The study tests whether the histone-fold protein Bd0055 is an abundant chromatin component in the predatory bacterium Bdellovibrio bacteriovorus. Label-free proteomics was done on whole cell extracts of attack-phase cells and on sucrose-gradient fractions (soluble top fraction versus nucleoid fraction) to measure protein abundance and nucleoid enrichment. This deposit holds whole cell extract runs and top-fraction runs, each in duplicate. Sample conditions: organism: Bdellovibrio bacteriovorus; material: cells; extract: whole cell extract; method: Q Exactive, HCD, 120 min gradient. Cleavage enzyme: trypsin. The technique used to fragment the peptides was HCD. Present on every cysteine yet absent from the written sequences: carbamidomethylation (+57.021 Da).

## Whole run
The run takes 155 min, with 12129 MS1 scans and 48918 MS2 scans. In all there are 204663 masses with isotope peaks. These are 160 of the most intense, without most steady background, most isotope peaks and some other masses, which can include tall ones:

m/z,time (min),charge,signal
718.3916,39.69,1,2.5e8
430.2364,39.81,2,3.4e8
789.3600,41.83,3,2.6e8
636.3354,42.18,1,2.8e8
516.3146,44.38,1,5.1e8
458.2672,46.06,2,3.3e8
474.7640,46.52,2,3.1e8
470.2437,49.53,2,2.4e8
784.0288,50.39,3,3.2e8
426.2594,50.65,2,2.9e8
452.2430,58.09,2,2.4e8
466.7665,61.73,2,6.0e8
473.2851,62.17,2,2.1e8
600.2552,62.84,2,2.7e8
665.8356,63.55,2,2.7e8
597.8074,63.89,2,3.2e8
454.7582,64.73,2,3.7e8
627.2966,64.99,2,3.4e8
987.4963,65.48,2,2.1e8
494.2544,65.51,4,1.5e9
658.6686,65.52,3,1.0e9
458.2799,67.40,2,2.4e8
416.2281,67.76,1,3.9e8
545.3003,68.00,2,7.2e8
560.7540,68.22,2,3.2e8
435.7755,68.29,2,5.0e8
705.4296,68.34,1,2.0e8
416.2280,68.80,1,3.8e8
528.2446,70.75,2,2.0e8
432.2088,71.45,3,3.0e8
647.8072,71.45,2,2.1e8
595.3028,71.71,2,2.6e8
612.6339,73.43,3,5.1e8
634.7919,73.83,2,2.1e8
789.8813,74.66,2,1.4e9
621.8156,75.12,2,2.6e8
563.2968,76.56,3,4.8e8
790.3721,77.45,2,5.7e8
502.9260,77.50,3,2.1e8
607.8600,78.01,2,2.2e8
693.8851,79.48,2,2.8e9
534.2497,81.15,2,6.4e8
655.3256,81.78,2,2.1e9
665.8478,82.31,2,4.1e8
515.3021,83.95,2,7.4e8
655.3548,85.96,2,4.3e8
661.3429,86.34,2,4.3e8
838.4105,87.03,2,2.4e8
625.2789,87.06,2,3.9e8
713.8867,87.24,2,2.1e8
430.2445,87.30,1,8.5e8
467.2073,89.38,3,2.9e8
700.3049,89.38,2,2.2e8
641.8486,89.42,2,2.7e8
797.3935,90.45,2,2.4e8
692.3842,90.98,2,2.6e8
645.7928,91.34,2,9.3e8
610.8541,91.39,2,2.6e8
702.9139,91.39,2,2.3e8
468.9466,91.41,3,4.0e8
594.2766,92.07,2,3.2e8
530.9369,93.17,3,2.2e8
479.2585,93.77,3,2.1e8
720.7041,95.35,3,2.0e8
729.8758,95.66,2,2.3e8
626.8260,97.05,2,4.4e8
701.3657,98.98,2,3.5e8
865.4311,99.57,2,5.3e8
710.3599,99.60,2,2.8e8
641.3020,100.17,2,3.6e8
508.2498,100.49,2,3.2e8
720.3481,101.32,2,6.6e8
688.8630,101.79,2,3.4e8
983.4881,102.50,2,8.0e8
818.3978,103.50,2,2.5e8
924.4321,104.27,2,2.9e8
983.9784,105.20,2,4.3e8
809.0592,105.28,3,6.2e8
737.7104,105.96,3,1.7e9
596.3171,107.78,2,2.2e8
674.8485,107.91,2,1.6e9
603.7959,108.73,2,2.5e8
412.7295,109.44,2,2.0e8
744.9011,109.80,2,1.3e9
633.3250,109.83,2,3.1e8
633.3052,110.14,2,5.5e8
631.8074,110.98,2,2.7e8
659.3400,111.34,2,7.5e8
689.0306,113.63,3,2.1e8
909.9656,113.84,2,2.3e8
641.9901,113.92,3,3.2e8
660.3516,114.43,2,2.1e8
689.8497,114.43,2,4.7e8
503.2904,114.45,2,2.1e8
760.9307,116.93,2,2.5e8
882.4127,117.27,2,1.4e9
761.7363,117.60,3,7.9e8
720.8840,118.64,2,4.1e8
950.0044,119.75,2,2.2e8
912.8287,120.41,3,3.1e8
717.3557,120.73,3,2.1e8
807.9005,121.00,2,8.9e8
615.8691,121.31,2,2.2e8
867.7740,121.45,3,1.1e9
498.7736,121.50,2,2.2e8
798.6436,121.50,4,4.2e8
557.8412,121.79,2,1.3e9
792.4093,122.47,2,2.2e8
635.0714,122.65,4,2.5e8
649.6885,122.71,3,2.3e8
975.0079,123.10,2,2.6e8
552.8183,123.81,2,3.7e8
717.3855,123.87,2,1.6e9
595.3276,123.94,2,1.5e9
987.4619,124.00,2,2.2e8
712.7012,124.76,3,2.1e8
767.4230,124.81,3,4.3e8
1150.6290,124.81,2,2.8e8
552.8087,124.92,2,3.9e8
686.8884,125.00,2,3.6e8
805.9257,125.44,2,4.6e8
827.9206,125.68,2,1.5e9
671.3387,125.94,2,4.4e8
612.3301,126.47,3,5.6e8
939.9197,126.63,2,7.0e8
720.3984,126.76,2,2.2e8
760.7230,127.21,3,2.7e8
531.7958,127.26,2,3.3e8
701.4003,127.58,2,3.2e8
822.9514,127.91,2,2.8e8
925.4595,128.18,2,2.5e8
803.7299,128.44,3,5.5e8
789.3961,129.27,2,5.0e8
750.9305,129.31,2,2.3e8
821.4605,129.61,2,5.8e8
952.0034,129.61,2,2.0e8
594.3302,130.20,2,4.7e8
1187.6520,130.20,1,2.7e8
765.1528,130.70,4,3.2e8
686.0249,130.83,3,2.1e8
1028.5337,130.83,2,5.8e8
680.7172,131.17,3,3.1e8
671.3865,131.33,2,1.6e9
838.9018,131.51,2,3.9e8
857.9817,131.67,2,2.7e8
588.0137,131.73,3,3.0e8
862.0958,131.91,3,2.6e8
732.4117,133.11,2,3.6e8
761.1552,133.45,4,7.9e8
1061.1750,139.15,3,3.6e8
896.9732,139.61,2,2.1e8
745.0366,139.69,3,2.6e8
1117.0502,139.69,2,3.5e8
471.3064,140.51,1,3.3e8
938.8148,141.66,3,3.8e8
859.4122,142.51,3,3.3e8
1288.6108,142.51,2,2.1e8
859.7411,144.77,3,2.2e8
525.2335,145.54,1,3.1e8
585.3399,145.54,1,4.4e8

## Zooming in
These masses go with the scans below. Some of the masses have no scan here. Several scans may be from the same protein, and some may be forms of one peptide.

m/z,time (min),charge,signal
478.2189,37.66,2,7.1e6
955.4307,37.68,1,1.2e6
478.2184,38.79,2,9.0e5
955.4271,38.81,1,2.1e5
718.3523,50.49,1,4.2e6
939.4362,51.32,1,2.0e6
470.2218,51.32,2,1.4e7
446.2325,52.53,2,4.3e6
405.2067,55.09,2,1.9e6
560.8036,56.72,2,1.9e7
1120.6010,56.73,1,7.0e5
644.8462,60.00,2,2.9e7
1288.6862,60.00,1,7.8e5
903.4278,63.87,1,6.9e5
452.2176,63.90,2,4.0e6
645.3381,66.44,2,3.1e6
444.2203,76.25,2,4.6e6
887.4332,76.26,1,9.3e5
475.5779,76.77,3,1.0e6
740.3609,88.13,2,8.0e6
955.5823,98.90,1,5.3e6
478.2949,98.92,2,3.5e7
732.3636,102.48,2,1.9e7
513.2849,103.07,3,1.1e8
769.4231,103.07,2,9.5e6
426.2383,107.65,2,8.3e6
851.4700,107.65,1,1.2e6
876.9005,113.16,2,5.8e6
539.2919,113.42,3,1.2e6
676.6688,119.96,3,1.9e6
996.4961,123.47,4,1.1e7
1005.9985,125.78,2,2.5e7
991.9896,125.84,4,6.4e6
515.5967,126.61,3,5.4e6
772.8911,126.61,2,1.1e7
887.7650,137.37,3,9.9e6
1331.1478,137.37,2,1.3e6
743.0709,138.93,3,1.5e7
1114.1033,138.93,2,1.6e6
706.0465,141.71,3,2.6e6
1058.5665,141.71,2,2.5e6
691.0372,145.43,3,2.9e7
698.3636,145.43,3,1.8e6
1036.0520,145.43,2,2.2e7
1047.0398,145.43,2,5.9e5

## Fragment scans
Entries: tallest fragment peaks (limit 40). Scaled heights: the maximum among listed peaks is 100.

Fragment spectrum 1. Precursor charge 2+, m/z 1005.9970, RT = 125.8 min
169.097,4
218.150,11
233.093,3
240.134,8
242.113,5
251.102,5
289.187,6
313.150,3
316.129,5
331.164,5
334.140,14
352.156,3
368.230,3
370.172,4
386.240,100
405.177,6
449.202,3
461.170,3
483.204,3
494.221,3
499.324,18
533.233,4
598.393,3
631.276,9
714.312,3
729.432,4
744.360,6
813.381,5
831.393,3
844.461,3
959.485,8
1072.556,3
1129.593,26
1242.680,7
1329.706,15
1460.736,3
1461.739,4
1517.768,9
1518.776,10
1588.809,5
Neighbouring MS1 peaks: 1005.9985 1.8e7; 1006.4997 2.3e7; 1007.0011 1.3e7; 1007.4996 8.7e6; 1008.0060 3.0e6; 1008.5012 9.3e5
Peak annotations: 218.15 y2 +AK | 289.19 y3 +A | 386.24 y4 +P | 499.32 y5 +I | 598.39 y6 +V | 729.43 y7 +M | 844.46 y8 +D | 959.49 y9 +D | 1129.59 y11 +GI | 1242.68 y12 +I | 1329.71 y13 +S | 1460.74 y14 +M | 1517.77 y15 +G | 1588.81 y16 +A | 251.10 b2 +YS | 494.22 b5 +TAA | 368.23 y4-H2O | 233.09 b2-H2O | 334.14 b3-H2O | 405.18 b4-H2O | 533.23 b6-H2O | 169.10 internal PA | 240.13 internal PAA | 331.16 internal STAA | 461.17 internal DDMV | 1461.74 y14+i | 1518.78 y15+i
Potential peptides: {"YSTAAGMSIGIDDMVIPAAK": 0.99}

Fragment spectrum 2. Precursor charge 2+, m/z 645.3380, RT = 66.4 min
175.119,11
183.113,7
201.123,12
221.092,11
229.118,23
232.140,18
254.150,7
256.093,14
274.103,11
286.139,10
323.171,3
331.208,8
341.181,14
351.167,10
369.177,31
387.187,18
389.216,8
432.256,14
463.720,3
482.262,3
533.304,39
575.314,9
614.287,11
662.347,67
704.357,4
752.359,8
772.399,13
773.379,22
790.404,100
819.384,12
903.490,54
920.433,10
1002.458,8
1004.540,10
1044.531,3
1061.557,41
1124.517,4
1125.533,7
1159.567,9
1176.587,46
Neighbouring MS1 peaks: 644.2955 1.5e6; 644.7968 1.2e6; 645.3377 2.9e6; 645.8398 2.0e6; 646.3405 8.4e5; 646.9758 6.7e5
Peak annotations: 175.12 y1 +R | 232.14 y2 +G | 331.21 y3 +V | 432.26 y4 +T | 533.30 y5 +T | 662.35 y6 +E | 790.40 y7 +Q | 903.49 y8 +L | 1004.54 y9 +T | 1061.56 y10 +G | 1176.59 y11 +N(deam) | 229.12 b2 +IN(deam) | 286.14 b3 +G | 387.19 b4 +T | 772.40 y7-H2O | 773.38 y7-NH3 | 1044.53 y10-NH3 | 1159.57 y11-NH3 | 369.18 b4-H2O | 482.26 b5-H2O | 201.12 a2 | 256.09 internal N(deam)GT-H2O | 274.10 internal N(deam)GT
Potential peptides: {"IN(deam)GTLQETTVGR": 0.99}

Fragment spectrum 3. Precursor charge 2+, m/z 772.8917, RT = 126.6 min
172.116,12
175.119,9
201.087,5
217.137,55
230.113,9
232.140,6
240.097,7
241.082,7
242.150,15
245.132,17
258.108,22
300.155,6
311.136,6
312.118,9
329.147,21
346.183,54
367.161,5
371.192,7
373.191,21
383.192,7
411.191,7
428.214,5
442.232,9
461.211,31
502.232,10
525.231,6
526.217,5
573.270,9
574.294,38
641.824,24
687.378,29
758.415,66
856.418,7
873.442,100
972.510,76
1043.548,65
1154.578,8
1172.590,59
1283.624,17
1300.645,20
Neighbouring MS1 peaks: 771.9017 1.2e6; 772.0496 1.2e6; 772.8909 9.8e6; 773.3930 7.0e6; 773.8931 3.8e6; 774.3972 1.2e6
Peak annotations: 175.12 y1 +R | 232.14 y2 +G | 346.18 y3 +N | 461.21 y4 +D | 574.29 y5 +L | 687.38 y6 +L | 758.42 y7 +A | 873.44 y8 +D | 972.51 y9 +V | 1043.55 y10 +A | 1172.59 y11 +E | 1300.65 y12 +Q | 245.13 b2 +ML | 373.19 b3 +Q | 502.23 b4 +E | 573.27 b5 +A | 856.42 y8-NH3 | 1154.58 y11-H2O | 1283.62 y12-NH3 | 641.82 y12-H2O²⁺ | 217.14 a2 | 201.09 internal EA | 230.11 internal QE-CO | 240.10 internal QE-H2O | 242.15 internal LQ | 258.11 internal QE | 300.16 internal EAV | 311.14 internal QEA-H2O | 329.15 internal QEA | 371.19 internal LQE | 428.21 internal QEAV | 442.23 internal LQEA
Potential peptides: {"MLQEAVDALLDNGR": 0.99}

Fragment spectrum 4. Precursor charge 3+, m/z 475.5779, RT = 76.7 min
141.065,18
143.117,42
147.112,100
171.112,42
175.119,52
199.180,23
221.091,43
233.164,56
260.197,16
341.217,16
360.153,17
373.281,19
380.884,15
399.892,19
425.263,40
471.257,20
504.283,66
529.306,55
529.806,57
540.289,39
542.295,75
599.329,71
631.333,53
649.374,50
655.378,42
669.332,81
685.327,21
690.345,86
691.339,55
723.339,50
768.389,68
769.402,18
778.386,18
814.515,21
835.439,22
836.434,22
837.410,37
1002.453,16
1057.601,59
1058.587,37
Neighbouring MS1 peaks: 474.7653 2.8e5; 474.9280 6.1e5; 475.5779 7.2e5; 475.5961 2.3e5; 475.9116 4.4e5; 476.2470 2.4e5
Peak annotations: 147.11 y1 +K | 260.20 y2 +L | 373.28 y3 +L | 814.52 y7 | 1057.60 y10 +GGE | 529.31 y10²⁺ | 631.33 y12²⁺ +GM(ox) | 221.09 b2 +YG | 599.33 y12-CH4SO²⁺ | 529.81 y10²⁺+i
Potential peptides: {"YGM(ox)GGEAVRDLLK": 0.99}
Apparently also in the isolation window: KGDVAAIVEDLHR/3 at m/z 474.93, with 175.12 y1 | 425.26 y3 | 471.26 b5 | 540.29 y4 | 542.30 b6 | 655.38 b7 | 669.33 y5

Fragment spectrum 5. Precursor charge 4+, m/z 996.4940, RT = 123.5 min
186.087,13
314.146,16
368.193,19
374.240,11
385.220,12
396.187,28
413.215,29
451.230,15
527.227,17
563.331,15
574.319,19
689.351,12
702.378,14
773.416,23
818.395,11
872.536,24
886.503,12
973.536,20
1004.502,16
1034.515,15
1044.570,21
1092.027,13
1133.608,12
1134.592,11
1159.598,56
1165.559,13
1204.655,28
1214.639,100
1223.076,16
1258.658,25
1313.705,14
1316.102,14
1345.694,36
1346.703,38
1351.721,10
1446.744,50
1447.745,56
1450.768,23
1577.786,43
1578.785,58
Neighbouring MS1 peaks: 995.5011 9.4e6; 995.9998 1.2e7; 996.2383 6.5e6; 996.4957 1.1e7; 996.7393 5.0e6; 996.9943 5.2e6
Peak annotations: 689.35 y6 | 818.40 y7 +E | 1004.50 y9 +SV | 1214.64 y11 +PL | 1313.71 y12 +V | 1450.77 y13 +H | 1034.52 y19²⁺ | 1092.03 y20²⁺ +D | 1165.56 y21²⁺ +F | 1223.08 y22²⁺ +D | 563.33 b5 | 872.54 b8 +PLV | 1133.61 b10 +CT | 1204.66 b11 +A | 1351.72 b12 +F | 1447.75 b13-H2O
Potential peptides: {"AIQLHPLVCTAFNADFDGDQM(ox)AVHVPLSVESQVEAR with an M+2 precursor": 0.80, "AIQLHPLVCTAFN(deam)ADFDGDQM(ox)AVHVPLSVESQVEAR with an M+1 precursor": 0.10}
The extra dalton could be deamidation or an isotope peak.

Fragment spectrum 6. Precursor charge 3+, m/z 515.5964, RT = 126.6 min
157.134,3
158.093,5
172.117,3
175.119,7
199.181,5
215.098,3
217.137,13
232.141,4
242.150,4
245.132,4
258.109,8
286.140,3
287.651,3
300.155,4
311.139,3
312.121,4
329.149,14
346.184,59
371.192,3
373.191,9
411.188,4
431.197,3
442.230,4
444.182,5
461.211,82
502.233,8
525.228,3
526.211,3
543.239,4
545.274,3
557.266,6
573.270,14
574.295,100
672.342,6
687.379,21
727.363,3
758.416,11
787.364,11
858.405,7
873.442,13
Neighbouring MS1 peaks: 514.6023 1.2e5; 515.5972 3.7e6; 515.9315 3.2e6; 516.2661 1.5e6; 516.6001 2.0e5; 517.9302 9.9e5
The same neutral mass as scan 3, in a different charge state and at about the same time. Recurring here: that scan's y1, y2, y3, y4, y5, y6, y7 and y8.
Peak annotations: 175.12 y1 +R | 232.14 y2 +G | 346.18 y3 +N | 461.21 y4 +D | 574.30 y5 +L | 287.65 y5²⁺ | 687.38 y6 +L | 758.42 y7 +A | 873.44 y8 +D | 245.13 b2 +ML | 373.19 b3 +Q | 502.23 b4 +E | 573.27 b5 +A | 672.34 b6 +V | 787.36 b7 +D | 858.41 b8 +A | 158.09 y1-NH3 | 444.18 y4-NH3 | 557.27 y5-NH3 | 217.14 a2 | 545.27 a5 | 242.15 internal LQ | 258.11 internal QE | 286.14 internal AVD | 300.16 internal EAV | 371.19 internal LQE | 442.23 internal LQEA
Potential peptides: {"MLQEAVDALLDNGR": 0.99}

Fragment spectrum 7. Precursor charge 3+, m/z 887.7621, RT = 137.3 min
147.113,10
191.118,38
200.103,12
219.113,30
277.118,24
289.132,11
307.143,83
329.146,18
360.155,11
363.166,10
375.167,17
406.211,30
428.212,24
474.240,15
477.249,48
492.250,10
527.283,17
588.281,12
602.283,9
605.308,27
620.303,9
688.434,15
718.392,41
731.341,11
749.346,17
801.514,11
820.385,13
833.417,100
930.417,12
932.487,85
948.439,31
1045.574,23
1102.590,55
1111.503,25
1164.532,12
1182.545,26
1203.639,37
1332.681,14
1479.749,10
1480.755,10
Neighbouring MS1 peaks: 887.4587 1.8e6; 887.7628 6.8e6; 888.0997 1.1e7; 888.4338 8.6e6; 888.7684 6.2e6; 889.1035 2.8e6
Peak annotations: 147.11 y1 +K | 307.14 y2 +C | 406.21 y3 +V | 477.25 y4 +A | 605.31 y5 +Q | 718.39 y6 +L | 833.42 y7 +D | 932.49 y8 +V | 1045.57 y9 +L | 1102.59 y10 +G | 1203.64 y11 +T | 1332.68 y12 +E | 1479.75 y13 +F | 219.11 b2 +AF | 620.30 b6 | 749.35 b7 +E | 820.39 b8 +A | 948.44 b9 +Q | 1111.50 b10 +Y | 1182.55 b11 +A | 289.13 y2-H2O | 588.28 y5-NH3 | 375.17 b4-H2O | 731.34 b7-H2O | 1164.53 b11-H2O | 191.12 a2 | 200.10 internal AQ | 277.12 internal FE | 329.15 internal QEA | 363.17 internal AQY | 428.21 internal VQEA | 1480.76 y13+i
Potential peptides: {"AFSSVQEAQYAFETGLVDLQAVCK": 0.90}

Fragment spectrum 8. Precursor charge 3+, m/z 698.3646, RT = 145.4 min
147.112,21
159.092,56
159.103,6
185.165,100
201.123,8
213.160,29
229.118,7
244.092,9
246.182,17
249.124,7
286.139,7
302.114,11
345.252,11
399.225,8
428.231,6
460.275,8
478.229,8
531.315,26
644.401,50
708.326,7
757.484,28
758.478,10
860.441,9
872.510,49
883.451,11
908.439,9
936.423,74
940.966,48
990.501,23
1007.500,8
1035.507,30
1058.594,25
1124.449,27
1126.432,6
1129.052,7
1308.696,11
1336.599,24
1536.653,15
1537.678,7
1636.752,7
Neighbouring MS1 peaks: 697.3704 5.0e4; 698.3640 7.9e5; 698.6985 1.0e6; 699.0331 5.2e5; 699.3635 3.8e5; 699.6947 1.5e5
Peak annotations: 147.11 y1 +K | 246.18 y2 +V | 345.25 y3 +V | 460.28 y4 +D | 531.32 y5 +A | 644.40 y6 +L | 757.48 y7 +I | 872.51 y8 +D | 1058.59 y9 +W | 1308.70 y11 +E(na)V | 883.45 y15²⁺ | 940.97 y16²⁺ +D | 990.50 y17²⁺ +V | 213.16 b2 +LV | 936.42 b8 | 1035.51 b9 +V | 1336.60 b11 +WD | 185.17 a2 | 908.44 a8 | 1007.50 a9 | 201.12 internal TV | 229.12 internal DI | 244.09 internal DQ | 286.14 internal ADV | 302.11 internal WD | 399.23 internal LADV | 159.09 imm W
Potential peptides: {"LVDQETVEVWDILADVVK + a sodium ion in place of a proton (+21.982 Da) (site open)": 0.90}

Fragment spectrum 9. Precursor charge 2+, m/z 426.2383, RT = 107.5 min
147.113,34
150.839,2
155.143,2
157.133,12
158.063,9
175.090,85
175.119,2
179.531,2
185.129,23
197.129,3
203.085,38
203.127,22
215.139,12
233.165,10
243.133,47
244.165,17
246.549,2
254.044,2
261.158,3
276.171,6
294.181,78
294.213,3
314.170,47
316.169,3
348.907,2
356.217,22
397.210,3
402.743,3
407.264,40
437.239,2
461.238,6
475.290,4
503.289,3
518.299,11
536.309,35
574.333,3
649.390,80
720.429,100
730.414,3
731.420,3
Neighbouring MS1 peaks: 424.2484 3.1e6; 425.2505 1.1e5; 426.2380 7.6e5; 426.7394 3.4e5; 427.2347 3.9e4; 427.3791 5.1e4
Peak annotations: 147.11 y1 +K | 294.18 y2 +F | 407.26 y3 +L | 536.31 y4 +E | 649.39 y5 +L | 720.43 y6 +A | 203.09 b2 +MA | 316.17 b3 +L | 276.17 y2-H2O | 518.30 y4-H2O | 175.09 a2 | 157.13 internal AL-CO | 185.13 internal AL | 215.14 internal LE-CO | 233.17 internal LF-CO | 243.13 internal LE | 261.16 internal LF | 314.17 internal ALE | 356.22 internal LEL | 503.29 internal LELF
Potential peptides: {"MALELFK": 0.99}

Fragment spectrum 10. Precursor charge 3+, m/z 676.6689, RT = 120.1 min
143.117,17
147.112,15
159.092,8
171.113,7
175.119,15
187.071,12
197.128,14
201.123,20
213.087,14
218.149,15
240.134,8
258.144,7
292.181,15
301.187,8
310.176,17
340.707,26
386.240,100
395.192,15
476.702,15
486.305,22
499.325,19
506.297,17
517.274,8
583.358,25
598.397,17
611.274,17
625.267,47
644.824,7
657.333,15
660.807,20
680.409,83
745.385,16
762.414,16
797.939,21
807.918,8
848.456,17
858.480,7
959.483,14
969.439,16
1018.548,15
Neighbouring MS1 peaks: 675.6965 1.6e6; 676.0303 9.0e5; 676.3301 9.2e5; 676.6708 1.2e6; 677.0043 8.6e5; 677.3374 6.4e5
Peak annotations: 147.11 y1 +K | 218.15 y2 +A | 386.24 y4 +PA | 499.33 y5 +I | 598.40 y6 +V | 959.48 y9 +DDM | 201.12 y2-NH3 | 240.13 internal PAA | 258.14 internal SIG
Potential peptides: {"YSTAAGM(ox)SIGIDDMVIPAAK with an M+1 precursor": 0.85, "none of these": 0.15}

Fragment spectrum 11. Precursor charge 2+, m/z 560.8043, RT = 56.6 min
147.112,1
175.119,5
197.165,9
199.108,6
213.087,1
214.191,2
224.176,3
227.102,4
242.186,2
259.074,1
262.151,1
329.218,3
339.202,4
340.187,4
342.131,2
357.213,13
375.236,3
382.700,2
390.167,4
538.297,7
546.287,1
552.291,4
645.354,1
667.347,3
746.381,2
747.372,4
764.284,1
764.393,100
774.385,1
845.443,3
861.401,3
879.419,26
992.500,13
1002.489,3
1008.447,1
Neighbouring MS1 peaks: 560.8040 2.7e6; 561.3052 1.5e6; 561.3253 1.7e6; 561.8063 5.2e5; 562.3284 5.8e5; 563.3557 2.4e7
Peak annotations: 175.12 y1 +R | 262.15 y2 +S | 375.24 y3 +L | 538.30 y4 +Y | 667.35 y5 +E | 764.39 y6 +P | 382.70 y6²⁺ | 879.42 y7 +D | 992.50 y8 +I | 242.19 b2 +KI | 357.21 b3 +D | 747.37 y6-NH3 | 861.40 y7-H2O | 224.18 b2-H2O | 339.20 b3-H2O | 340.19 b3-NH3 | 214.19 a2 | 329.22 a3 | 552.29 prec-NH3²⁺ | 199.11 internal PE-CO | 213.09 internal DP | 227.10 internal PE | 342.13 internal DPE | 390.17 internal PEY
Potential peptides: {"KIDPEYLSR": 0.99}

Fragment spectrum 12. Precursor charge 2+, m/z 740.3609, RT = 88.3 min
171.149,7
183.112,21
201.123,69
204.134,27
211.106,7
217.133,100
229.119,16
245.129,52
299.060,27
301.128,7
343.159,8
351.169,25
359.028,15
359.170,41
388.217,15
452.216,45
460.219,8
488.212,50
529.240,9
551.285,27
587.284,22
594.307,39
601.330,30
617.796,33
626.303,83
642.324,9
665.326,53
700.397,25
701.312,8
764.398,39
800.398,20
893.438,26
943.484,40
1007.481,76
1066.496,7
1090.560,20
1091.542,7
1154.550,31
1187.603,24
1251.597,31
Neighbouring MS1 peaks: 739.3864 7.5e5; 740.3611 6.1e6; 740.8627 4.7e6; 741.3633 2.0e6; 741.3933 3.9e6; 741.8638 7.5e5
Peak annotations: 204.13 y2 +GK | 351.17 y3 +M(ox) | 452.22 y4 +T | 551.29 y5 +V | 665.33 y6 +N | 764.40 y7 +V | 893.44 y8 +E | 1007.48 y9 +N | 1154.55 y10 +F | 1251.60 y11 +P | 626.30 y11²⁺ | 229.12 b2 +EV | 587.28 b5 +PFN | 388.22 y4-CH4SO | 601.33 y6-CH4SO | 700.40 y7-CH4SO | 943.48 y9-CH4SO | 1187.60 y11-CH4SO | 594.31 y11-CH4SO²⁺ | 617.80 y11-NH3²⁺ | 211.11 b2-H2O | 201.12 a2 | 217.13 internal PF-CO | 245.13 internal PF | 343.16 internal NEV | 359.17 internal PFN | 488.21 internal PFNE
Potential peptides: {"EVPFNEVNVTM(ox)GK": 0.99}

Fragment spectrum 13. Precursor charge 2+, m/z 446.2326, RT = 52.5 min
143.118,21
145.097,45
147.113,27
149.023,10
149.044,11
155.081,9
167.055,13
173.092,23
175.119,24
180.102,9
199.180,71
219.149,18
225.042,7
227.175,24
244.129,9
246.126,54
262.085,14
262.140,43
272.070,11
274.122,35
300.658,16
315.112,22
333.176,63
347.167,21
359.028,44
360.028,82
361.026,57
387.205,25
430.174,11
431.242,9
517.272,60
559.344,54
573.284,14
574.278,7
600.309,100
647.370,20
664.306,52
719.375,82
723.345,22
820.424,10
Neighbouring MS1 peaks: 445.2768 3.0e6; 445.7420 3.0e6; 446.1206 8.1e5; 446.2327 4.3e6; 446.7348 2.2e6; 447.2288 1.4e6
Peak annotations: 147.11 y1 +K | 262.14 y2 +D | 333.18 y3 +A | 559.34 y5 +IL | 719.38 y6 +C | 820.42 y7 +T | 173.09 b2 +AT | 244.13 y2-H2O | 155.08 b2-H2O | 315.11 b3-H2O | 145.10 a2 | 387.21 internal CIL
Potential peptides: {"ATCILADK": 0.50, "ATCLLADK": 0.50}
Mass alone cannot separate the I and L versions.

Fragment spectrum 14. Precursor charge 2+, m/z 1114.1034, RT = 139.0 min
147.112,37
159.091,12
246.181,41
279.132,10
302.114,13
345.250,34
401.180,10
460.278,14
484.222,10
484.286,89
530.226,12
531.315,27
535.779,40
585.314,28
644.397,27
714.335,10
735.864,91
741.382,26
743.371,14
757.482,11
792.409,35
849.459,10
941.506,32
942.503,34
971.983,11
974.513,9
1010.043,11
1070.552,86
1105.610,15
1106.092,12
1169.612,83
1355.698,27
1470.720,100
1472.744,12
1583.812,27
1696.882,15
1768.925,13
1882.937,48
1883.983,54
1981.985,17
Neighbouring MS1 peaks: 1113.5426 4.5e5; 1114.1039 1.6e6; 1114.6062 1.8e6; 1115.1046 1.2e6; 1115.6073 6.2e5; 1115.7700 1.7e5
Against scan 8, the neutral mass is about 134.12 Da heavier. Recurring here: that scan's y1, y2, y3, y4, y5, y6 and y7. Moved by the same mass: that scan's b8 to 1070.55 (b9 here), b9 to 1169.61 (b10 here), b11 to 1470.72 (b12 here).
Peak annotations: 147.11 y1 +K | 246.18 y2 +V | 345.25 y3 +V | 460.28 y4 +D | 531.32 y5 +A | 644.40 y6 +L | 757.48 y7 +I | 484.29 b4 | 741.38 b6 +QE | 941.51 b8 +TV | 1070.55 b9 +E | 535.78 b9²⁺ | 1169.61 b10 +V | 585.31 b10²⁺ | 1355.70 b11 +W | 1470.72 b12 +D | 735.86 b12²⁺ | 1583.81 b13 +I | 792.41 b13²⁺ | 1696.88 b14 +L | 1882.94 b16 +AD | 1981.99 b17 +V | 1105.61 prec-NH3²⁺ | 302.11 internal WD | 401.18 internal VWD | 530.23 internal EVWD | 159.09 imm W | 942.50 b8+i
Potential peptides: {"RLVDQETVEVWDILADVVK": 0.99}

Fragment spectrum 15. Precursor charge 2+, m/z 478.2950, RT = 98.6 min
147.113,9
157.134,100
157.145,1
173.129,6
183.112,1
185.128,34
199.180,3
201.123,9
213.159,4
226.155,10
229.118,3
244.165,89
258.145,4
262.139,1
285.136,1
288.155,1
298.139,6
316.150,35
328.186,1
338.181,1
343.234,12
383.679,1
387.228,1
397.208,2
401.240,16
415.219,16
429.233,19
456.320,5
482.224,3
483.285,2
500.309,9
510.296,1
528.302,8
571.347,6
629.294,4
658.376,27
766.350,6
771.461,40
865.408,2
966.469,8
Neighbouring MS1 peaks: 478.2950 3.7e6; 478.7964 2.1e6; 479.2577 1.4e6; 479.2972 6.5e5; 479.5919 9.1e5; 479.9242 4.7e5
Peak annotations: 147.11 y1 +K | 244.17 y2 +P | 343.23 y3 +V | 456.32 y4 +I | 571.35 y5 +D | 658.38 y6 +S | 771.46 y7 +L | 185.13 b2 +AI | 226.16 y2-H2O | 157.13 a2 | 213.16 internal IV | 229.12 internal DI | 298.14 internal LSD-H2O | 316.15 internal LSD | 328.19 internal DIV | 415.22 internal SDIV | 429.23 internal ILSD
Potential peptides: {"AILSDIVPK": 0.99}
Apparently also in the isolation window: ISGLVTVHFGYDK/3 at m/z 479.26, with 201.12 b2 | 258.15 b3 | 262.14 y2 | 482.22 y4 | 629.29 y5 | 766.35 y6 | 966.47 y8

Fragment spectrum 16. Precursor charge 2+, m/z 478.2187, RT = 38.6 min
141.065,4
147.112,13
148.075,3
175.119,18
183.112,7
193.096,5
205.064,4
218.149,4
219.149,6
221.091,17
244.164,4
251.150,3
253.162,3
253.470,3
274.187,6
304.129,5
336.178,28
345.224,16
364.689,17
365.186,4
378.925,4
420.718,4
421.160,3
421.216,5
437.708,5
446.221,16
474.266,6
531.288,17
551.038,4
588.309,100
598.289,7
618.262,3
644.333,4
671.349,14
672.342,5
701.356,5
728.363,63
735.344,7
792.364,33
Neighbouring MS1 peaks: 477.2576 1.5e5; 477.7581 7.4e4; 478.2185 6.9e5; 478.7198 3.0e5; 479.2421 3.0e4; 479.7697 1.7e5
Against scan 4, this peptide measures about 469.29 Da lighter. Recurring here: scan 4's b2. Moved by the same mass: that scan's y7 to 345.22 (y3 here), y10 to 588.31 (y6 here).
Peak annotations: 175.12 y1 +R | 274.19 y2 +V | 345.22 y3 +A | 474.27 y4 +E | 531.29 y5 +G | 588.31 y6 +G | 735.34 y7 +M(ox) | 792.36 y8 +G | 221.09 b2 +YG | 671.35 y7-CH4SO | 728.36 y8-CH4SO | 304.13 b3-CH4SO | 193.10 a2 | 446.22 prec-CH4SO²⁺ | 205.06 internal GM(ox)
Potential peptides: {"YGM(ox)GGEAVR": 0.99}

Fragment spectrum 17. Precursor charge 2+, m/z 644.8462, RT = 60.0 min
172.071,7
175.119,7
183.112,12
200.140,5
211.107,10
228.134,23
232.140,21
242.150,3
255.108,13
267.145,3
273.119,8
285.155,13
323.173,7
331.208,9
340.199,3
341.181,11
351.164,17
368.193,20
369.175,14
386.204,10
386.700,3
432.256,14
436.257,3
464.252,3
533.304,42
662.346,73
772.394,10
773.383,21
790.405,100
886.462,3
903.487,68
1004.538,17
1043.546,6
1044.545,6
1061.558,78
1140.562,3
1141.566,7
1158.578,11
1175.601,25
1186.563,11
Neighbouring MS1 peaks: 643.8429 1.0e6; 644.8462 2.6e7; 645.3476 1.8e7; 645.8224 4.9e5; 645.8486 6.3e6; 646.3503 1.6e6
Compared with scan 2, this peptide measures about 0.98 Da lighter. Recurring here: scan 2's y3, y4, y5, y6, y7, y8, y9 and y10. Shifted by that mass: scan 2's b2 to 228.13, b3 to 285.16, b4 to 386.20, y11 to 1175.60.
Peak annotations: 175.12 y1 +R | 232.14 y2 +G | 331.21 y3 +V | 432.26 y4 +T | 533.30 y5 +T | 662.35 y6 +E | 790.41 y7 +Q | 903.49 y8 +L | 1004.54 y9 +T | 1061.56 y10 +G | 1175.60 y11 +N | 228.13 b2 +IN | 285.16 b3 +G | 386.20 b4 +T | 772.39 y7-H2O | 773.38 y7-NH3 | 386.70 y7-H2O²⁺ | 886.46 y8-NH3 | 1043.55 y10-H2O | 1158.58 y11-NH3 | 211.11 b2-NH3 | 267.15 b3-H2O | 368.19 b4-H2O | 369.18 b4-NH3 | 200.14 a2 | 172.07 internal NG | 242.15 internal LQ | 255.11 internal NGT-H2O | 273.12 internal NGT | 1044.55 y10-H2O+i
Potential peptides: {"INGTLQETTVGR": 0.99}

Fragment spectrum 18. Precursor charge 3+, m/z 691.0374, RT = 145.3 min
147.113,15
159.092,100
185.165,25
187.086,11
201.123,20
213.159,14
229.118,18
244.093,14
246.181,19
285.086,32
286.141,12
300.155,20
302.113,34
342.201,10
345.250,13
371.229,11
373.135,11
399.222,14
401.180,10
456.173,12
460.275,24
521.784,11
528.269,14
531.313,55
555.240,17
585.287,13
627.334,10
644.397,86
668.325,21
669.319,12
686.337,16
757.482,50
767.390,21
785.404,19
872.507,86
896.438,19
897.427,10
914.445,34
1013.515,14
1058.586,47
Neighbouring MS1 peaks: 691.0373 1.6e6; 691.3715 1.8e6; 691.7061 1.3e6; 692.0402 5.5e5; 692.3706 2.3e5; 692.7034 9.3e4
Compared with scan 8, this peptide measures about 21.98 Da lighter. The peaks in common include that scan's y2, y3, y4, y5, y6, y7, y8 and y9. Shifted by that mass: scan 8's b8 to 914.45, b9 to 1013.52.
Peak annotations: 147.11 y1 +K | 246.18 y2 +V | 345.25 y3 +V | 460.28 y4 +D | 531.31 y5 +A | 644.40 y6 +L | 757.48 y7 +I | 872.51 y8 +D | 1058.59 y9 +W | 213.16 b2 +LV | 585.29 b5 +DQE | 686.34 b6 +T | 785.40 b7 +V | 914.45 b8 +E | 1013.52 b9 +V | 668.33 b6-H2O | 767.39 b7-H2O | 896.44 b8-H2O | 185.17 a2 | 201.12 internal TV | 229.12 internal VE | 244.09 internal DQ | 286.14 internal ADV | 300.16 internal LAD | 302.11 internal WD | 342.20 internal DIL | 373.14 internal DQE | 399.22 internal LADV | 401.18 internal VWD | 159.09 imm W
Potential peptides: {"LVDQETVEVWDILADVVK": 0.99}

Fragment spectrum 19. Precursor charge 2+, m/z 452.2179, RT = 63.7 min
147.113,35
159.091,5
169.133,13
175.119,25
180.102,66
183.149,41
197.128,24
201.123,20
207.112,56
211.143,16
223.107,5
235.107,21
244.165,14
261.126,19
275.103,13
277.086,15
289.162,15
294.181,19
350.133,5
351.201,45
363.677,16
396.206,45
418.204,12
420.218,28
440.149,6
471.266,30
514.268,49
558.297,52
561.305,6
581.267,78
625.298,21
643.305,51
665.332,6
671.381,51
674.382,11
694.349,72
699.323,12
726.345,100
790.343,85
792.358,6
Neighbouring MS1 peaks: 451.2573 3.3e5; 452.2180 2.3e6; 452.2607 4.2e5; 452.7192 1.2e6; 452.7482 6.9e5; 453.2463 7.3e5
Peak annotations: 147.11 y1 +K | 294.18 y2 +F | 351.20 y3 +G | 514.27 y4 +Y | 643.31 y5 +E | 790.34 y6 +M(ox) | 261.13 b2 +IM(ox) | 625.30 y5-H2O | 726.35 y6-CH4SO | 197.13 b2-CH4SO | 420.22 prec-CH4SO²⁺ | 350.13 internal EYG | 440.15 internal M(ox)EY
Potential peptides: {"IM(ox)EYGFK": 0.99}

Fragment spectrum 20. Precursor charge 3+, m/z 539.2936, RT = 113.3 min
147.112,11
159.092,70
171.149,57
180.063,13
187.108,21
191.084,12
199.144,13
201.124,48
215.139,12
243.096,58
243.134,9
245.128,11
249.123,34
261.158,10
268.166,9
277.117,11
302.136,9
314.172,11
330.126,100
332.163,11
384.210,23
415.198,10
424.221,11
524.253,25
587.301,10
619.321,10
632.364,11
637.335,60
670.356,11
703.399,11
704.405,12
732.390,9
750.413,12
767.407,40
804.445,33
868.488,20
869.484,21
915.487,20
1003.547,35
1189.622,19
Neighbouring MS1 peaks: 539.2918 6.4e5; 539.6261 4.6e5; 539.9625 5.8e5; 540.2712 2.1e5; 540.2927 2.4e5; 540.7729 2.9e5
Peak annotations: 147.11 y1 +K | 261.16 y2 +N | 424.22 y3 +Y | 670.36 y5 +FV | 767.41 y6 +P | 384.21 y6²⁺ | 332.16 b3 +M(ox)AL | 268.17 b3-CH4SO | 191.08 a2
Potential peptides: {"M(ox)ALELFKPFVYNK": 0.90}

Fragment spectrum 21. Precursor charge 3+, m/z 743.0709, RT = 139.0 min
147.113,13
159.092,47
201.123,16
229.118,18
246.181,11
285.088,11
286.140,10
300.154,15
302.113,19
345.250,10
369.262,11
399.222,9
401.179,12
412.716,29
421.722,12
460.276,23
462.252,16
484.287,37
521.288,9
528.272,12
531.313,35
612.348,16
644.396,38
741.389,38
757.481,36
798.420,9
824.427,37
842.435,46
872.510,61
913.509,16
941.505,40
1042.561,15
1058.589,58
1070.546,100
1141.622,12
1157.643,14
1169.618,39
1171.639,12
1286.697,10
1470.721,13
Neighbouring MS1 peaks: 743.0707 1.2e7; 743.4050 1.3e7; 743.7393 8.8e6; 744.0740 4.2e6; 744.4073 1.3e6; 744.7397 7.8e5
Same neutral mass as scan 14, in a different charge state and at about the same time. Recurring here: that scan's b12, y1, y2, y3, y4, y5, y6 and y7.
Peak annotations: 147.11 y1 +K | 246.18 y2 +V | 345.25 y3 +V | 460.28 y4 +D | 531.31 y5 +A | 644.40 y6 +L | 757.48 y7 +I | 872.51 y8 +D | 1058.59 y9 +W | 1286.70 y11 +EV | 369.26 b3 +RLV | 484.29 b4 +D | 612.35 b5 +Q | 741.39 b6 +E | 842.44 b7 +T | 421.72 b7²⁺ | 941.51 b8 +V | 1070.55 b9 +E | 1169.62 b10 +V | 1470.72 b12 +WD | 521.29 y9-NH3²⁺ | 824.43 b7-H2O | 412.72 b7-H2O²⁺ | 462.25 b8-H2O²⁺ | 913.51 a8 | 1141.62 a10 | 201.12 internal TV | 229.12 internal VE | 286.14 internal ADV | 300.15 internal LAD | 302.11 internal WD | 399.22 internal LADV | 401.18 internal VWD | 159.09 imm W
Potential peptides: {"RLVDQETVEVWDILADVVK": 0.99}

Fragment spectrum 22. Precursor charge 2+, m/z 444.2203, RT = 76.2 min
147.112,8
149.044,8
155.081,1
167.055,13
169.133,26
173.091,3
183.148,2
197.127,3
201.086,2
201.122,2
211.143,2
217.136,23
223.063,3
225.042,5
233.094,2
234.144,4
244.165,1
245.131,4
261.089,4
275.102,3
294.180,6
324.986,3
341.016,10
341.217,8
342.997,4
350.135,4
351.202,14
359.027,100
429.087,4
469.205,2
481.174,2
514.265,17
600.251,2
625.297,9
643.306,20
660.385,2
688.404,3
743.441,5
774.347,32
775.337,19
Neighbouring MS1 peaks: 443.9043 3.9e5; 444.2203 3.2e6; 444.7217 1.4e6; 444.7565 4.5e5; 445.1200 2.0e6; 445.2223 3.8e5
Relative to scan 19, this peptide measures about 16.00 Da lighter. The peaks in common include that scan's y1, y2, y3, y4 and y5. Shifted by that mass: scan 19's b2 to 245.13, y6 to 774.35.
Peak annotations: 147.11 y1 +K | 294.18 y2 +F | 351.20 y3 +G | 514.27 y4 +Y | 643.31 y5 +E | 774.35 y6 +M | 245.13 b2 +IM | 625.30 y5-H2O | 217.14 a2 | 350.14 internal EYG | 481.17 internal MEYG
Potential peptides: {"IMEYGFK": 0.99}

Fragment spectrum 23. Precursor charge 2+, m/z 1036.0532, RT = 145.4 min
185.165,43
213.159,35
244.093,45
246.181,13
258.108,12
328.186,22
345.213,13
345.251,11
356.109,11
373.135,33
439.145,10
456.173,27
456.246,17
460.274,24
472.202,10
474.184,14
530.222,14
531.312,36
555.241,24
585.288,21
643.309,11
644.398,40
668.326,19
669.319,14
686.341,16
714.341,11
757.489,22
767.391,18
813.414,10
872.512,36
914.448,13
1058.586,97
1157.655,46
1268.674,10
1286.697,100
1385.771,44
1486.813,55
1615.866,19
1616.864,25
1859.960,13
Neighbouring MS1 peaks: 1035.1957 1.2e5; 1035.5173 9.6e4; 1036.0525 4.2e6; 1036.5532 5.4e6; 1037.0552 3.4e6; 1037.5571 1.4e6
The same neutral mass as scan 18, at another charge and at about the same time. Shared peaks include scan 18's y2, y3, y4, y5, y6, y7, y8 and y9.
Peak annotations: 246.18 y2 +VK | 345.25 y3 +V | 460.27 y4 +D | 531.31 y5 +A | 644.40 y6 +L | 757.49 y7 +I | 872.51 y8 +D | 1058.59 y9 +W | 1157.66 y10 +V | 1286.70 y11 +E | 1385.77 y12 +V | 1486.81 y13 +T | 1615.87 y14 +E | 213.16 b2 +LV | 328.19 b3 +D | 456.25 b4 +Q | 585.29 b5 +E | 686.34 b6 +T | 914.45 b8 +VE | 1268.67 y11-H2O | 668.33 b6-H2O | 669.32 b6-NH3 | 767.39 b7-H2O | 185.17 a2 | 244.09 internal DQ | 258.11 internal QE | 373.14 internal DQE | 472.20 internal VDQE | 474.18 internal DQET | 530.22 internal EVWD | 1616.86 y14+i
Potential peptides: {"LVDQETVEVWDILADVVK": 0.99}

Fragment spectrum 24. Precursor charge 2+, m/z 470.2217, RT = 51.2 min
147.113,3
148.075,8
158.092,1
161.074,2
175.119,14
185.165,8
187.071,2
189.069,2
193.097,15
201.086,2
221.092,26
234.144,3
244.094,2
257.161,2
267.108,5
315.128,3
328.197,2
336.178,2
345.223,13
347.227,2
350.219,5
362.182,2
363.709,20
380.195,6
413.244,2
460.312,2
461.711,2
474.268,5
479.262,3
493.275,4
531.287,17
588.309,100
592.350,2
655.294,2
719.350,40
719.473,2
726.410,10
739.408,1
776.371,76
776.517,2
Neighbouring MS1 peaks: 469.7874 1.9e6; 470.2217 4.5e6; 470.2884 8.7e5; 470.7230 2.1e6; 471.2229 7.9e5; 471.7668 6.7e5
Against scan 16, this peptide measures about 15.99 Da lighter. Recurring here: scan 16's b2, y1, y3, y4, y5 and y6. Shifted by that mass: that scan's y7 to 719.35, y8 to 776.37.
Peak annotations: 175.12 y1 +R | 345.22 y3 +AV | 474.27 y4 +E | 531.29 y5 +G | 588.31 y6 +G | 719.35 y7 +M | 776.37 y8 +G | 221.09 b2 +YG | 158.09 y1-NH3 | 257.16 y2-NH3 | 328.20 y3-NH3 | 193.10 a2 | 461.71 prec-NH3²⁺ | 161.07 internal GM-CO | 187.07 internal GE | 189.07 internal GM | 201.09 internal EA | 244.09 internal GGE | 315.13 internal GGEA
Potential peptides: {"YGMGGEAVR": 0.99}
Apparently also in the isolation window: LVHEILSK/2 at m/z 469.79, with 147.11 y1 | 234.14 y2 | 347.23 y3 | 350.22 b3 | 460.31 y4 | 479.26 b4 | 726.41 y6

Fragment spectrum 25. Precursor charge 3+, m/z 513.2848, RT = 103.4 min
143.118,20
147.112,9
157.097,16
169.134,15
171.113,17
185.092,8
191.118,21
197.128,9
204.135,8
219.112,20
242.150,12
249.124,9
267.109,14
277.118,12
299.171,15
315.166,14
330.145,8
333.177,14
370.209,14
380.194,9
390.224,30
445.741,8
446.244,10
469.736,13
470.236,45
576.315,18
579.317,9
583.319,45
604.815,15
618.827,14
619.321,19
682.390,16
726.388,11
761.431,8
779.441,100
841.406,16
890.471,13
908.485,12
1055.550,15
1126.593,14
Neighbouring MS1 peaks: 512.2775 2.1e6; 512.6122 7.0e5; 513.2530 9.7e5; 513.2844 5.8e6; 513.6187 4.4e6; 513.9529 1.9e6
Peak annotations: 147.11 y1 +K | 204.14 y2 +G | 333.18 y3 +E | 470.24 y4 +H | 583.32 y5 +L | 682.39 y6 +V | 779.44 y7 +P | 390.22 y7²⁺ | 908.49 y8 +E | 1055.55 y9 +F | 1126.59 y10 +A | 171.11 b2 +LG | 315.17 y3-H2O | 761.43 y7-H2O | 890.47 y8-H2O | 445.74 y8-H2O²⁺ | 618.83 y11-H2O²⁺ | 619.32 y11-NH3²⁺ | 143.12 a2 | 169.13 internal PV-CO | 191.12 internal AF-CO | 197.13 internal PV | 219.11 internal AF | 242.15 internal IQ | 249.12 internal FE-CO | 267.11 internal HE | 277.12 internal FE | 299.17 internal GIQ | 370.21 internal GIQA | 380.19 internal LHE | 576.32 internal PVLHE
Potential peptides: {"LGIQAFEPVLHEGK": 0.99}

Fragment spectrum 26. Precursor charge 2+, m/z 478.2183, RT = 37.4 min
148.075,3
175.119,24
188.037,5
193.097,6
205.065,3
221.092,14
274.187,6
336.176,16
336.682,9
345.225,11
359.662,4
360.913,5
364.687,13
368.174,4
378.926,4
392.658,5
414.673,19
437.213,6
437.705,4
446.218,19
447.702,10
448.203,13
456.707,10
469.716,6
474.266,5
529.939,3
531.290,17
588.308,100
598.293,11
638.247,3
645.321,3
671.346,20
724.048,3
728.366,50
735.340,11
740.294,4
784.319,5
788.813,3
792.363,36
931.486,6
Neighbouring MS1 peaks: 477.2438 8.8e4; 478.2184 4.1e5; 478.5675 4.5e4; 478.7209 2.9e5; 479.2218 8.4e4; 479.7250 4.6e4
Same precursor as scan 16. The peaks in common include scan 16's y1, y2, y3, y4, y5, y6, y7 and y8.
Peak annotations: 175.12 y1 +R | 274.19 y2 +V | 345.23 y3 +A | 474.27 y4 +E | 531.29 y5 +G | 588.31 y6 +G | 735.34 y7 +M(ox) | 368.17 y7²⁺ | 792.36 y8 +G | 221.09 b2 +YG | 671.35 y7-CH4SO | 336.18 y7-CH4SO²⁺ | 359.66 y7-NH3²⁺ | 728.37 y8-CH4SO | 193.10 a2 | 446.22 prec-CH4SO²⁺ | 205.07 internal GM(ox)
Potential peptides: {"YGM(ox)GGEAVR": 0.99}

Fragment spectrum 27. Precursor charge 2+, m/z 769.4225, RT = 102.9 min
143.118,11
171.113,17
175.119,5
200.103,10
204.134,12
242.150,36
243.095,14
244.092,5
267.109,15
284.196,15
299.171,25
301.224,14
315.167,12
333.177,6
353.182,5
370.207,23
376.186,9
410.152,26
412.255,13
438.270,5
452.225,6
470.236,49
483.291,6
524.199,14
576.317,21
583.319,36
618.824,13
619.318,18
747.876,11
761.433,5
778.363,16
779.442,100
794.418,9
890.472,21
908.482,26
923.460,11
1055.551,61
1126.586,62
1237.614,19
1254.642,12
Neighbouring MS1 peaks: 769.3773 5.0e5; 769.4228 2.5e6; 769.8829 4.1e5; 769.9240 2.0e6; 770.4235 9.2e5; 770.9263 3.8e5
The same neutral mass as scan 25, in a different charge state and at about the same time. Shared peaks include that scan's y2, y3, y4, y5, y7, y8, y9 and y10.
Peak annotations: 204.13 y2 +GK | 333.18 y3 +E | 470.24 y4 +H | 583.32 y5 +L | 779.44 y7 +PV | 908.48 y8 +E | 1055.55 y9 +F | 1126.59 y10 +A | 1254.64 y11 +Q | 171.11 b2 +LG | 284.20 b3 +I | 412.26 b4 +Q | 483.29 b5 +A | 315.17 y3-H2O | 452.23 y4-H2O | 761.43 y7-H2O | 890.47 y8-H2O | 1237.61 y11-NH3 | 618.82 y11-H2O²⁺ | 619.32 y11-NH3²⁺ | 143.12 a2 | 200.10 internal QA | 242.15 internal IQ | 267.11 internal HE | 299.17 internal GIQ | 370.21 internal GIQA | 576.32 internal PVLHE
Potential peptides: {"LGIQAFEPVLHEGK": 0.99}

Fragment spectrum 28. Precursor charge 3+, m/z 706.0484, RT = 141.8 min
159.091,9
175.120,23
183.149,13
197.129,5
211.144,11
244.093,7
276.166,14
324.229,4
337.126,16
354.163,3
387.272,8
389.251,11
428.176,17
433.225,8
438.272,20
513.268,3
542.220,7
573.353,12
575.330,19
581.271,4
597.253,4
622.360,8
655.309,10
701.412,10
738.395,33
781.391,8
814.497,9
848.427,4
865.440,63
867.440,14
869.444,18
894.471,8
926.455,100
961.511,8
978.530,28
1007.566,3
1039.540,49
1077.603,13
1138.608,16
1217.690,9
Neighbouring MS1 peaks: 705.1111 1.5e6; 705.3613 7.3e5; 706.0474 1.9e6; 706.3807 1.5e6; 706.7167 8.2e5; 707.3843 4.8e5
Peak annotations: 175.12 y1 +R | 276.17 y2 +T | 389.25 y3 +L | 575.33 y4 +W | 738.40 y5 +Y | 869.44 y6 +M | 926.46 y7 +G | 1039.54 y8 +L | 1138.61 y9 +V | 211.14 b2 +PI | 324.23 b3 +I | 438.27 b4 +N | 622.36 b6 +PS | 865.44 b8 +QD | 978.53 b9 +I | 1077.60 b10 +V | 183.15 a2 | 244.09 internal QD | 428.18 internal PSQD | 159.09 imm W
Potential peptides: {"PIINPSQDIVLGMYWLTR": 0.99}

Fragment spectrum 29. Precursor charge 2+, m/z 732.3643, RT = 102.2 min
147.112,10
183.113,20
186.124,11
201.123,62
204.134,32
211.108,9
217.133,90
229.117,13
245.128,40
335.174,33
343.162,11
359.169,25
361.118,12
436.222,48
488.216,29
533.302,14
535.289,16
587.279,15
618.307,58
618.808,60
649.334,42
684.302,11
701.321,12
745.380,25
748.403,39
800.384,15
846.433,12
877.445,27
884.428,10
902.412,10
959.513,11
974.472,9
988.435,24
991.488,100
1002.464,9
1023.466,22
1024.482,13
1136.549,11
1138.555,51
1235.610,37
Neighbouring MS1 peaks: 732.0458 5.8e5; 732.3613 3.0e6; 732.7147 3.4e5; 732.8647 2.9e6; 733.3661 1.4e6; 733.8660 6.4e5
Relative to scan 12, this peptide measures about 15.99 Da lighter. Recurring here: scan 12's b2, b5 and y2. Shifted by that mass: that scan's y3 to 335.17, y4 to 436.22, y5 to 535.29, y6 to 649.33, y7 to 748.40.
Peak annotations: 147.11 y1 +K | 204.13 y2 +G | 335.17 y3 +M | 436.22 y4 +T | 535.29 y5 +V | 649.33 y6 +N | 748.40 y7 +V | 877.45 y8 +E | 991.49 y9 +N | 1138.56 y10 +F | 1235.61 y11 +P | 618.31 y11²⁺ | 229.12 b2 +EV | 587.28 b5 +PFN | 186.12 y2-H2O | 211.11 b2-H2O | 201.12 a2 | 217.13 internal PF-CO | 245.13 internal PF | 343.16 internal NEV | 359.17 internal PFN | 488.22 internal PFNE | 701.32 internal PFNEVN | 618.81 y11²⁺+i
Potential peptides: {"EVPFNEVNVTMGK": 0.99}
Apparently also in the isolation window: AQEWAHASAAIVITPDGTISR/3 at m/z 732.05, with 533.30 y5 | 745.38 y7 | 846.43 y8 | 959.51 y9 | 1023.47 b10 | 1136.55 b11

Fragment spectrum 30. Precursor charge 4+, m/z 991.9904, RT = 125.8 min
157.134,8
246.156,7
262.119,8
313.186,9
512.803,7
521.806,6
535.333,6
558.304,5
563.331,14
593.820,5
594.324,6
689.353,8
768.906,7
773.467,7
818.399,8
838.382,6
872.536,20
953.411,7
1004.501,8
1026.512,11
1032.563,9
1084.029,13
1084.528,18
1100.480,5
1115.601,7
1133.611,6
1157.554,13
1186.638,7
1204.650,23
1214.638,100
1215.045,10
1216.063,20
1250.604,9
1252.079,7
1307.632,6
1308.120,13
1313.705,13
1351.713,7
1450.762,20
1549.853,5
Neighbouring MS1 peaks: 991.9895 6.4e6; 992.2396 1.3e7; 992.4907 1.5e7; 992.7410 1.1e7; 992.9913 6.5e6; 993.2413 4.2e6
Peak annotations: 246.16 y2 +AR | 689.35 y6 | 818.40 y7 +E | 1004.50 y9 +SV | 1214.64 y11 +PL | 1313.71 y12 +V | 1450.76 y13 +H | 1549.85 y14 +V | 1026.51 y19²⁺ | 1084.03 y20²⁺ +D | 1157.55 y21²⁺ +F | 1250.60 y23²⁺ +AD | 1307.63 y24²⁺ +N | 313.19 b3 +AIQ | 563.33 b5 +LH | 773.47 b7 +PL | 872.54 b8 +V | 1032.56 b9 +C | 1133.61 b10 +T | 1204.65 b11 +A | 1351.71 b12 +F | 768.91 b14²⁺ +NA | 1115.60 b10-H2O | 558.30 b10-H2O²⁺ | 1186.64 b11-H2O | 593.82 b11-H2O²⁺ | 594.32 b11-NH3²⁺ | 157.13 a2 | 535.33 a5 | 262.12 internal FN | 1084.53 y20²⁺+i
Potential peptides: {"AIQLHPLVCTAFNADFDGDQMAVHVPLSVESQVEAR": 0.99}

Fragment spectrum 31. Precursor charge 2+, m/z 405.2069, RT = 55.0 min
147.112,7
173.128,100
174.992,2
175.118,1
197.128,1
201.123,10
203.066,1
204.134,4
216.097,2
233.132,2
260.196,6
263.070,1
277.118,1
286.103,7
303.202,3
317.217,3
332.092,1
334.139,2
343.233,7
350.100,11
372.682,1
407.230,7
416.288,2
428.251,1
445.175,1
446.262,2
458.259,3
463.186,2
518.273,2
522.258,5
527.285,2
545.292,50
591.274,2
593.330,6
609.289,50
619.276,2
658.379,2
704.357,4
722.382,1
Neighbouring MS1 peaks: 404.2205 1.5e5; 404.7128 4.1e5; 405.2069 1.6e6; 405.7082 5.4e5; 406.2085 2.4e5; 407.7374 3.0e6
Peak annotations: 147.11 y1 +K | 260.20 y2 +L | 407.23 y3 +M(ox) | 522.26 y4 +D | 609.29 y5 +S | 201.12 b2 +SL | 343.23 y3-CH4SO | 458.26 y4-CH4SO | 545.29 y5-CH4SO | 591.27 y5-H2O | 658.38 y6-CH4SO | 704.36 y6-H2O | 173.13 a2 | 203.07 internal SD | 263.07 internal DM(ox) | 332.09 internal SDM(ox)-H2O | 350.10 internal SDM(ox) | 463.19 internal LSDM(ox)
Potential peptides: {"SLSDM(ox)LK": 0.70, "SISDM(ox)LK": 0.25}
Mass alone cannot separate the I and L versions.

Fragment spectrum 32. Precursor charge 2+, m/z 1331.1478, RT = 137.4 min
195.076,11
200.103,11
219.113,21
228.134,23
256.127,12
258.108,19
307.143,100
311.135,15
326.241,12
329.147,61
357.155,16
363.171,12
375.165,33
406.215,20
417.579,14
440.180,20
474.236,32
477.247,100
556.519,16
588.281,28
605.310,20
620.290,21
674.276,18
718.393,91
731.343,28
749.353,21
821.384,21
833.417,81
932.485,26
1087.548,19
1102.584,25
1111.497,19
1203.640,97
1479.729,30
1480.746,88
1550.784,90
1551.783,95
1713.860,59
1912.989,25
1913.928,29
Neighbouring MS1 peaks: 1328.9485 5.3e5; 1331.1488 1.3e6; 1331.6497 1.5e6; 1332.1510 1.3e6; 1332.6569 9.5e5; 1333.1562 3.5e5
Same neutral mass as scan 7, at another charge and at about the same time. Recurring here: scan 7's y4, y5, y6, y7, y8, y10, y11 and y13.
Peak annotations: 307.14 y2 +CK | 406.22 y3 +V | 477.25 y4 +A | 605.31 y5 +Q | 718.39 y6 +L | 833.42 y7 +D | 932.49 y8 +V | 1102.58 y10 +GL | 1203.64 y11 +T | 1479.73 y13 +FE | 1550.78 y14 +A | 1713.86 y15 +Y | 219.11 b2 +AF | 749.35 b7 | 1111.50 b10 +AQY | 588.28 y5-NH3 | 375.17 b4-H2O | 474.24 b5-H2O | 731.34 b7-H2O | 200.10 internal AQ | 228.13 internal VQ | 258.11 internal QE | 311.14 internal QEA-H2O | 329.15 internal QEA | 1551.78 y14+i
Potential peptides: {"AFSSVQEAQYAFETGLVDLQAVCK": 0.99}

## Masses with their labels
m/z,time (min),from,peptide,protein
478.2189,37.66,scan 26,YGM(ox)GGEAVR,rpoC
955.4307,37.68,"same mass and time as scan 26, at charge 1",YGM(ox)GGEAVR,rpoC
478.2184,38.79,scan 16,YGM(ox)GGEAVR,rpoC
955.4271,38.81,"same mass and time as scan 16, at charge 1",YGM(ox)GGEAVR,rpoC
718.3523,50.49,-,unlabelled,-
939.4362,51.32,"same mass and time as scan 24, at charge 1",YGMGGEAVR,rpoC
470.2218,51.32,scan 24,YGMGGEAVR,rpoC
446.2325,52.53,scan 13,ATCILADK (I or L uncertain),rpoC
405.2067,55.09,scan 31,SLSDM(ox)LK (I or L uncertain),rpoC
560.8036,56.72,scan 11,KIDPEYLSR,rpoC
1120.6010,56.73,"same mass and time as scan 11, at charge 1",KIDPEYLSR,rpoC
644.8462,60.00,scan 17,INGTLQETTVGR,rpoC
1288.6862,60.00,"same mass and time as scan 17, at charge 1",INGTLQETTVGR,rpoC
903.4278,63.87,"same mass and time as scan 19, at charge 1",IM(ox)EYGFK,rpoC
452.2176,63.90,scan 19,IM(ox)EYGFK,rpoC
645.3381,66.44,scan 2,IN(deam)GTLQETTVGR,rpoC
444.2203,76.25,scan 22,IMEYGFK,rpoC
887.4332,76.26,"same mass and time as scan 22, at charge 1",IMEYGFK,rpoC
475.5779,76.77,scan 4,YGM(ox)GGEAVRDLLK,rpoC
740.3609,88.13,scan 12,EVPFNEVNVTM(ox)GK,rpoC
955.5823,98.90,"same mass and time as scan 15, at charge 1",AILSDIVPK,rpoC
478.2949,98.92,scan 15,AILSDIVPK,rpoC
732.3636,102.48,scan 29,EVPFNEVNVTMGK,rpoC
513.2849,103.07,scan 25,LGIQAFEPVLHEGK,rpoC
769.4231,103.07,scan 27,LGIQAFEPVLHEGK,rpoC
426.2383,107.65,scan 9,MALELFK,rpoC
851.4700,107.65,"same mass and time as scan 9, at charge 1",MALELFK,rpoC
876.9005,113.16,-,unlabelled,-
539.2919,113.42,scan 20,M(ox)ALELFKPFVYNK,rpoC
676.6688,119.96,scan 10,YSTAAGM(ox)SIGIDDMVIPAAK with an M+1 precursor,rpoC
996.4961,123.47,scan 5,AIQLHPLVCTAFNADFDGDQM(ox)AVHVPLSVESQVEAR with an M+2 precursor (uncertain),rpoC
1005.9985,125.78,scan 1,YSTAAGMSIGIDDMVIPAAK,rpoC
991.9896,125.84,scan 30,AIQLHPLVCTAFNADFDGDQMAVHVPLSVESQVEAR,rpoC
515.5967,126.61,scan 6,MLQEAVDALLDNGR,rpoC
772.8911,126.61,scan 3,MLQEAVDALLDNGR,rpoC
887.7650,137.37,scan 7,AFSSVQEAQYAFETGLVDLQAVCK,rpoC
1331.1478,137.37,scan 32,AFSSVQEAQYAFETGLVDLQAVCK,rpoC
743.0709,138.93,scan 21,RLVDQETVEVWDILADVVK,rpoC
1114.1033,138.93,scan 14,RLVDQETVEVWDILADVVK,rpoC
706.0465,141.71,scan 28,PIINPSQDIVLGMYWLTR,rpoC
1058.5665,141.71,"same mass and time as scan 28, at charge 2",PIINPSQDIVLGMYWLTR,rpoC
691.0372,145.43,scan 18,LVDQETVEVWDILADVVK,rpoC
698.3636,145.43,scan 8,LVDQETVEVWDILADVVK + a sodium ion in place of a proton (+21.982 Da) (site open),rpoC
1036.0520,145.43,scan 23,LVDQETVEVWDILADVVK,rpoC
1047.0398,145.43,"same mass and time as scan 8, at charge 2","LVDQETVEVWDILADVVK, carrying a sodium ion in place of a proton (+21.982 Da) at an undetermined site",rpoC

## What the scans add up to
- Scans 1, 2, 3, 4, 5, 6, 7, 8, 9, 10, 11, 12, 13, 14, 15, 16, 17, 18, 19, 20, 21, 22, 23, 24, 25, 26, 27, 28, 29, 30, 31 and 32: 19 peptides of DNA-directed RNA polymerase subunit beta' (rpoC, Q6MJ10). These scans cover residues 178-199, 298-311, 326-332, 372-384, 399-417, 432-481, 498-515, 526-549, 552-585 and 603-637 of its 1375 residues.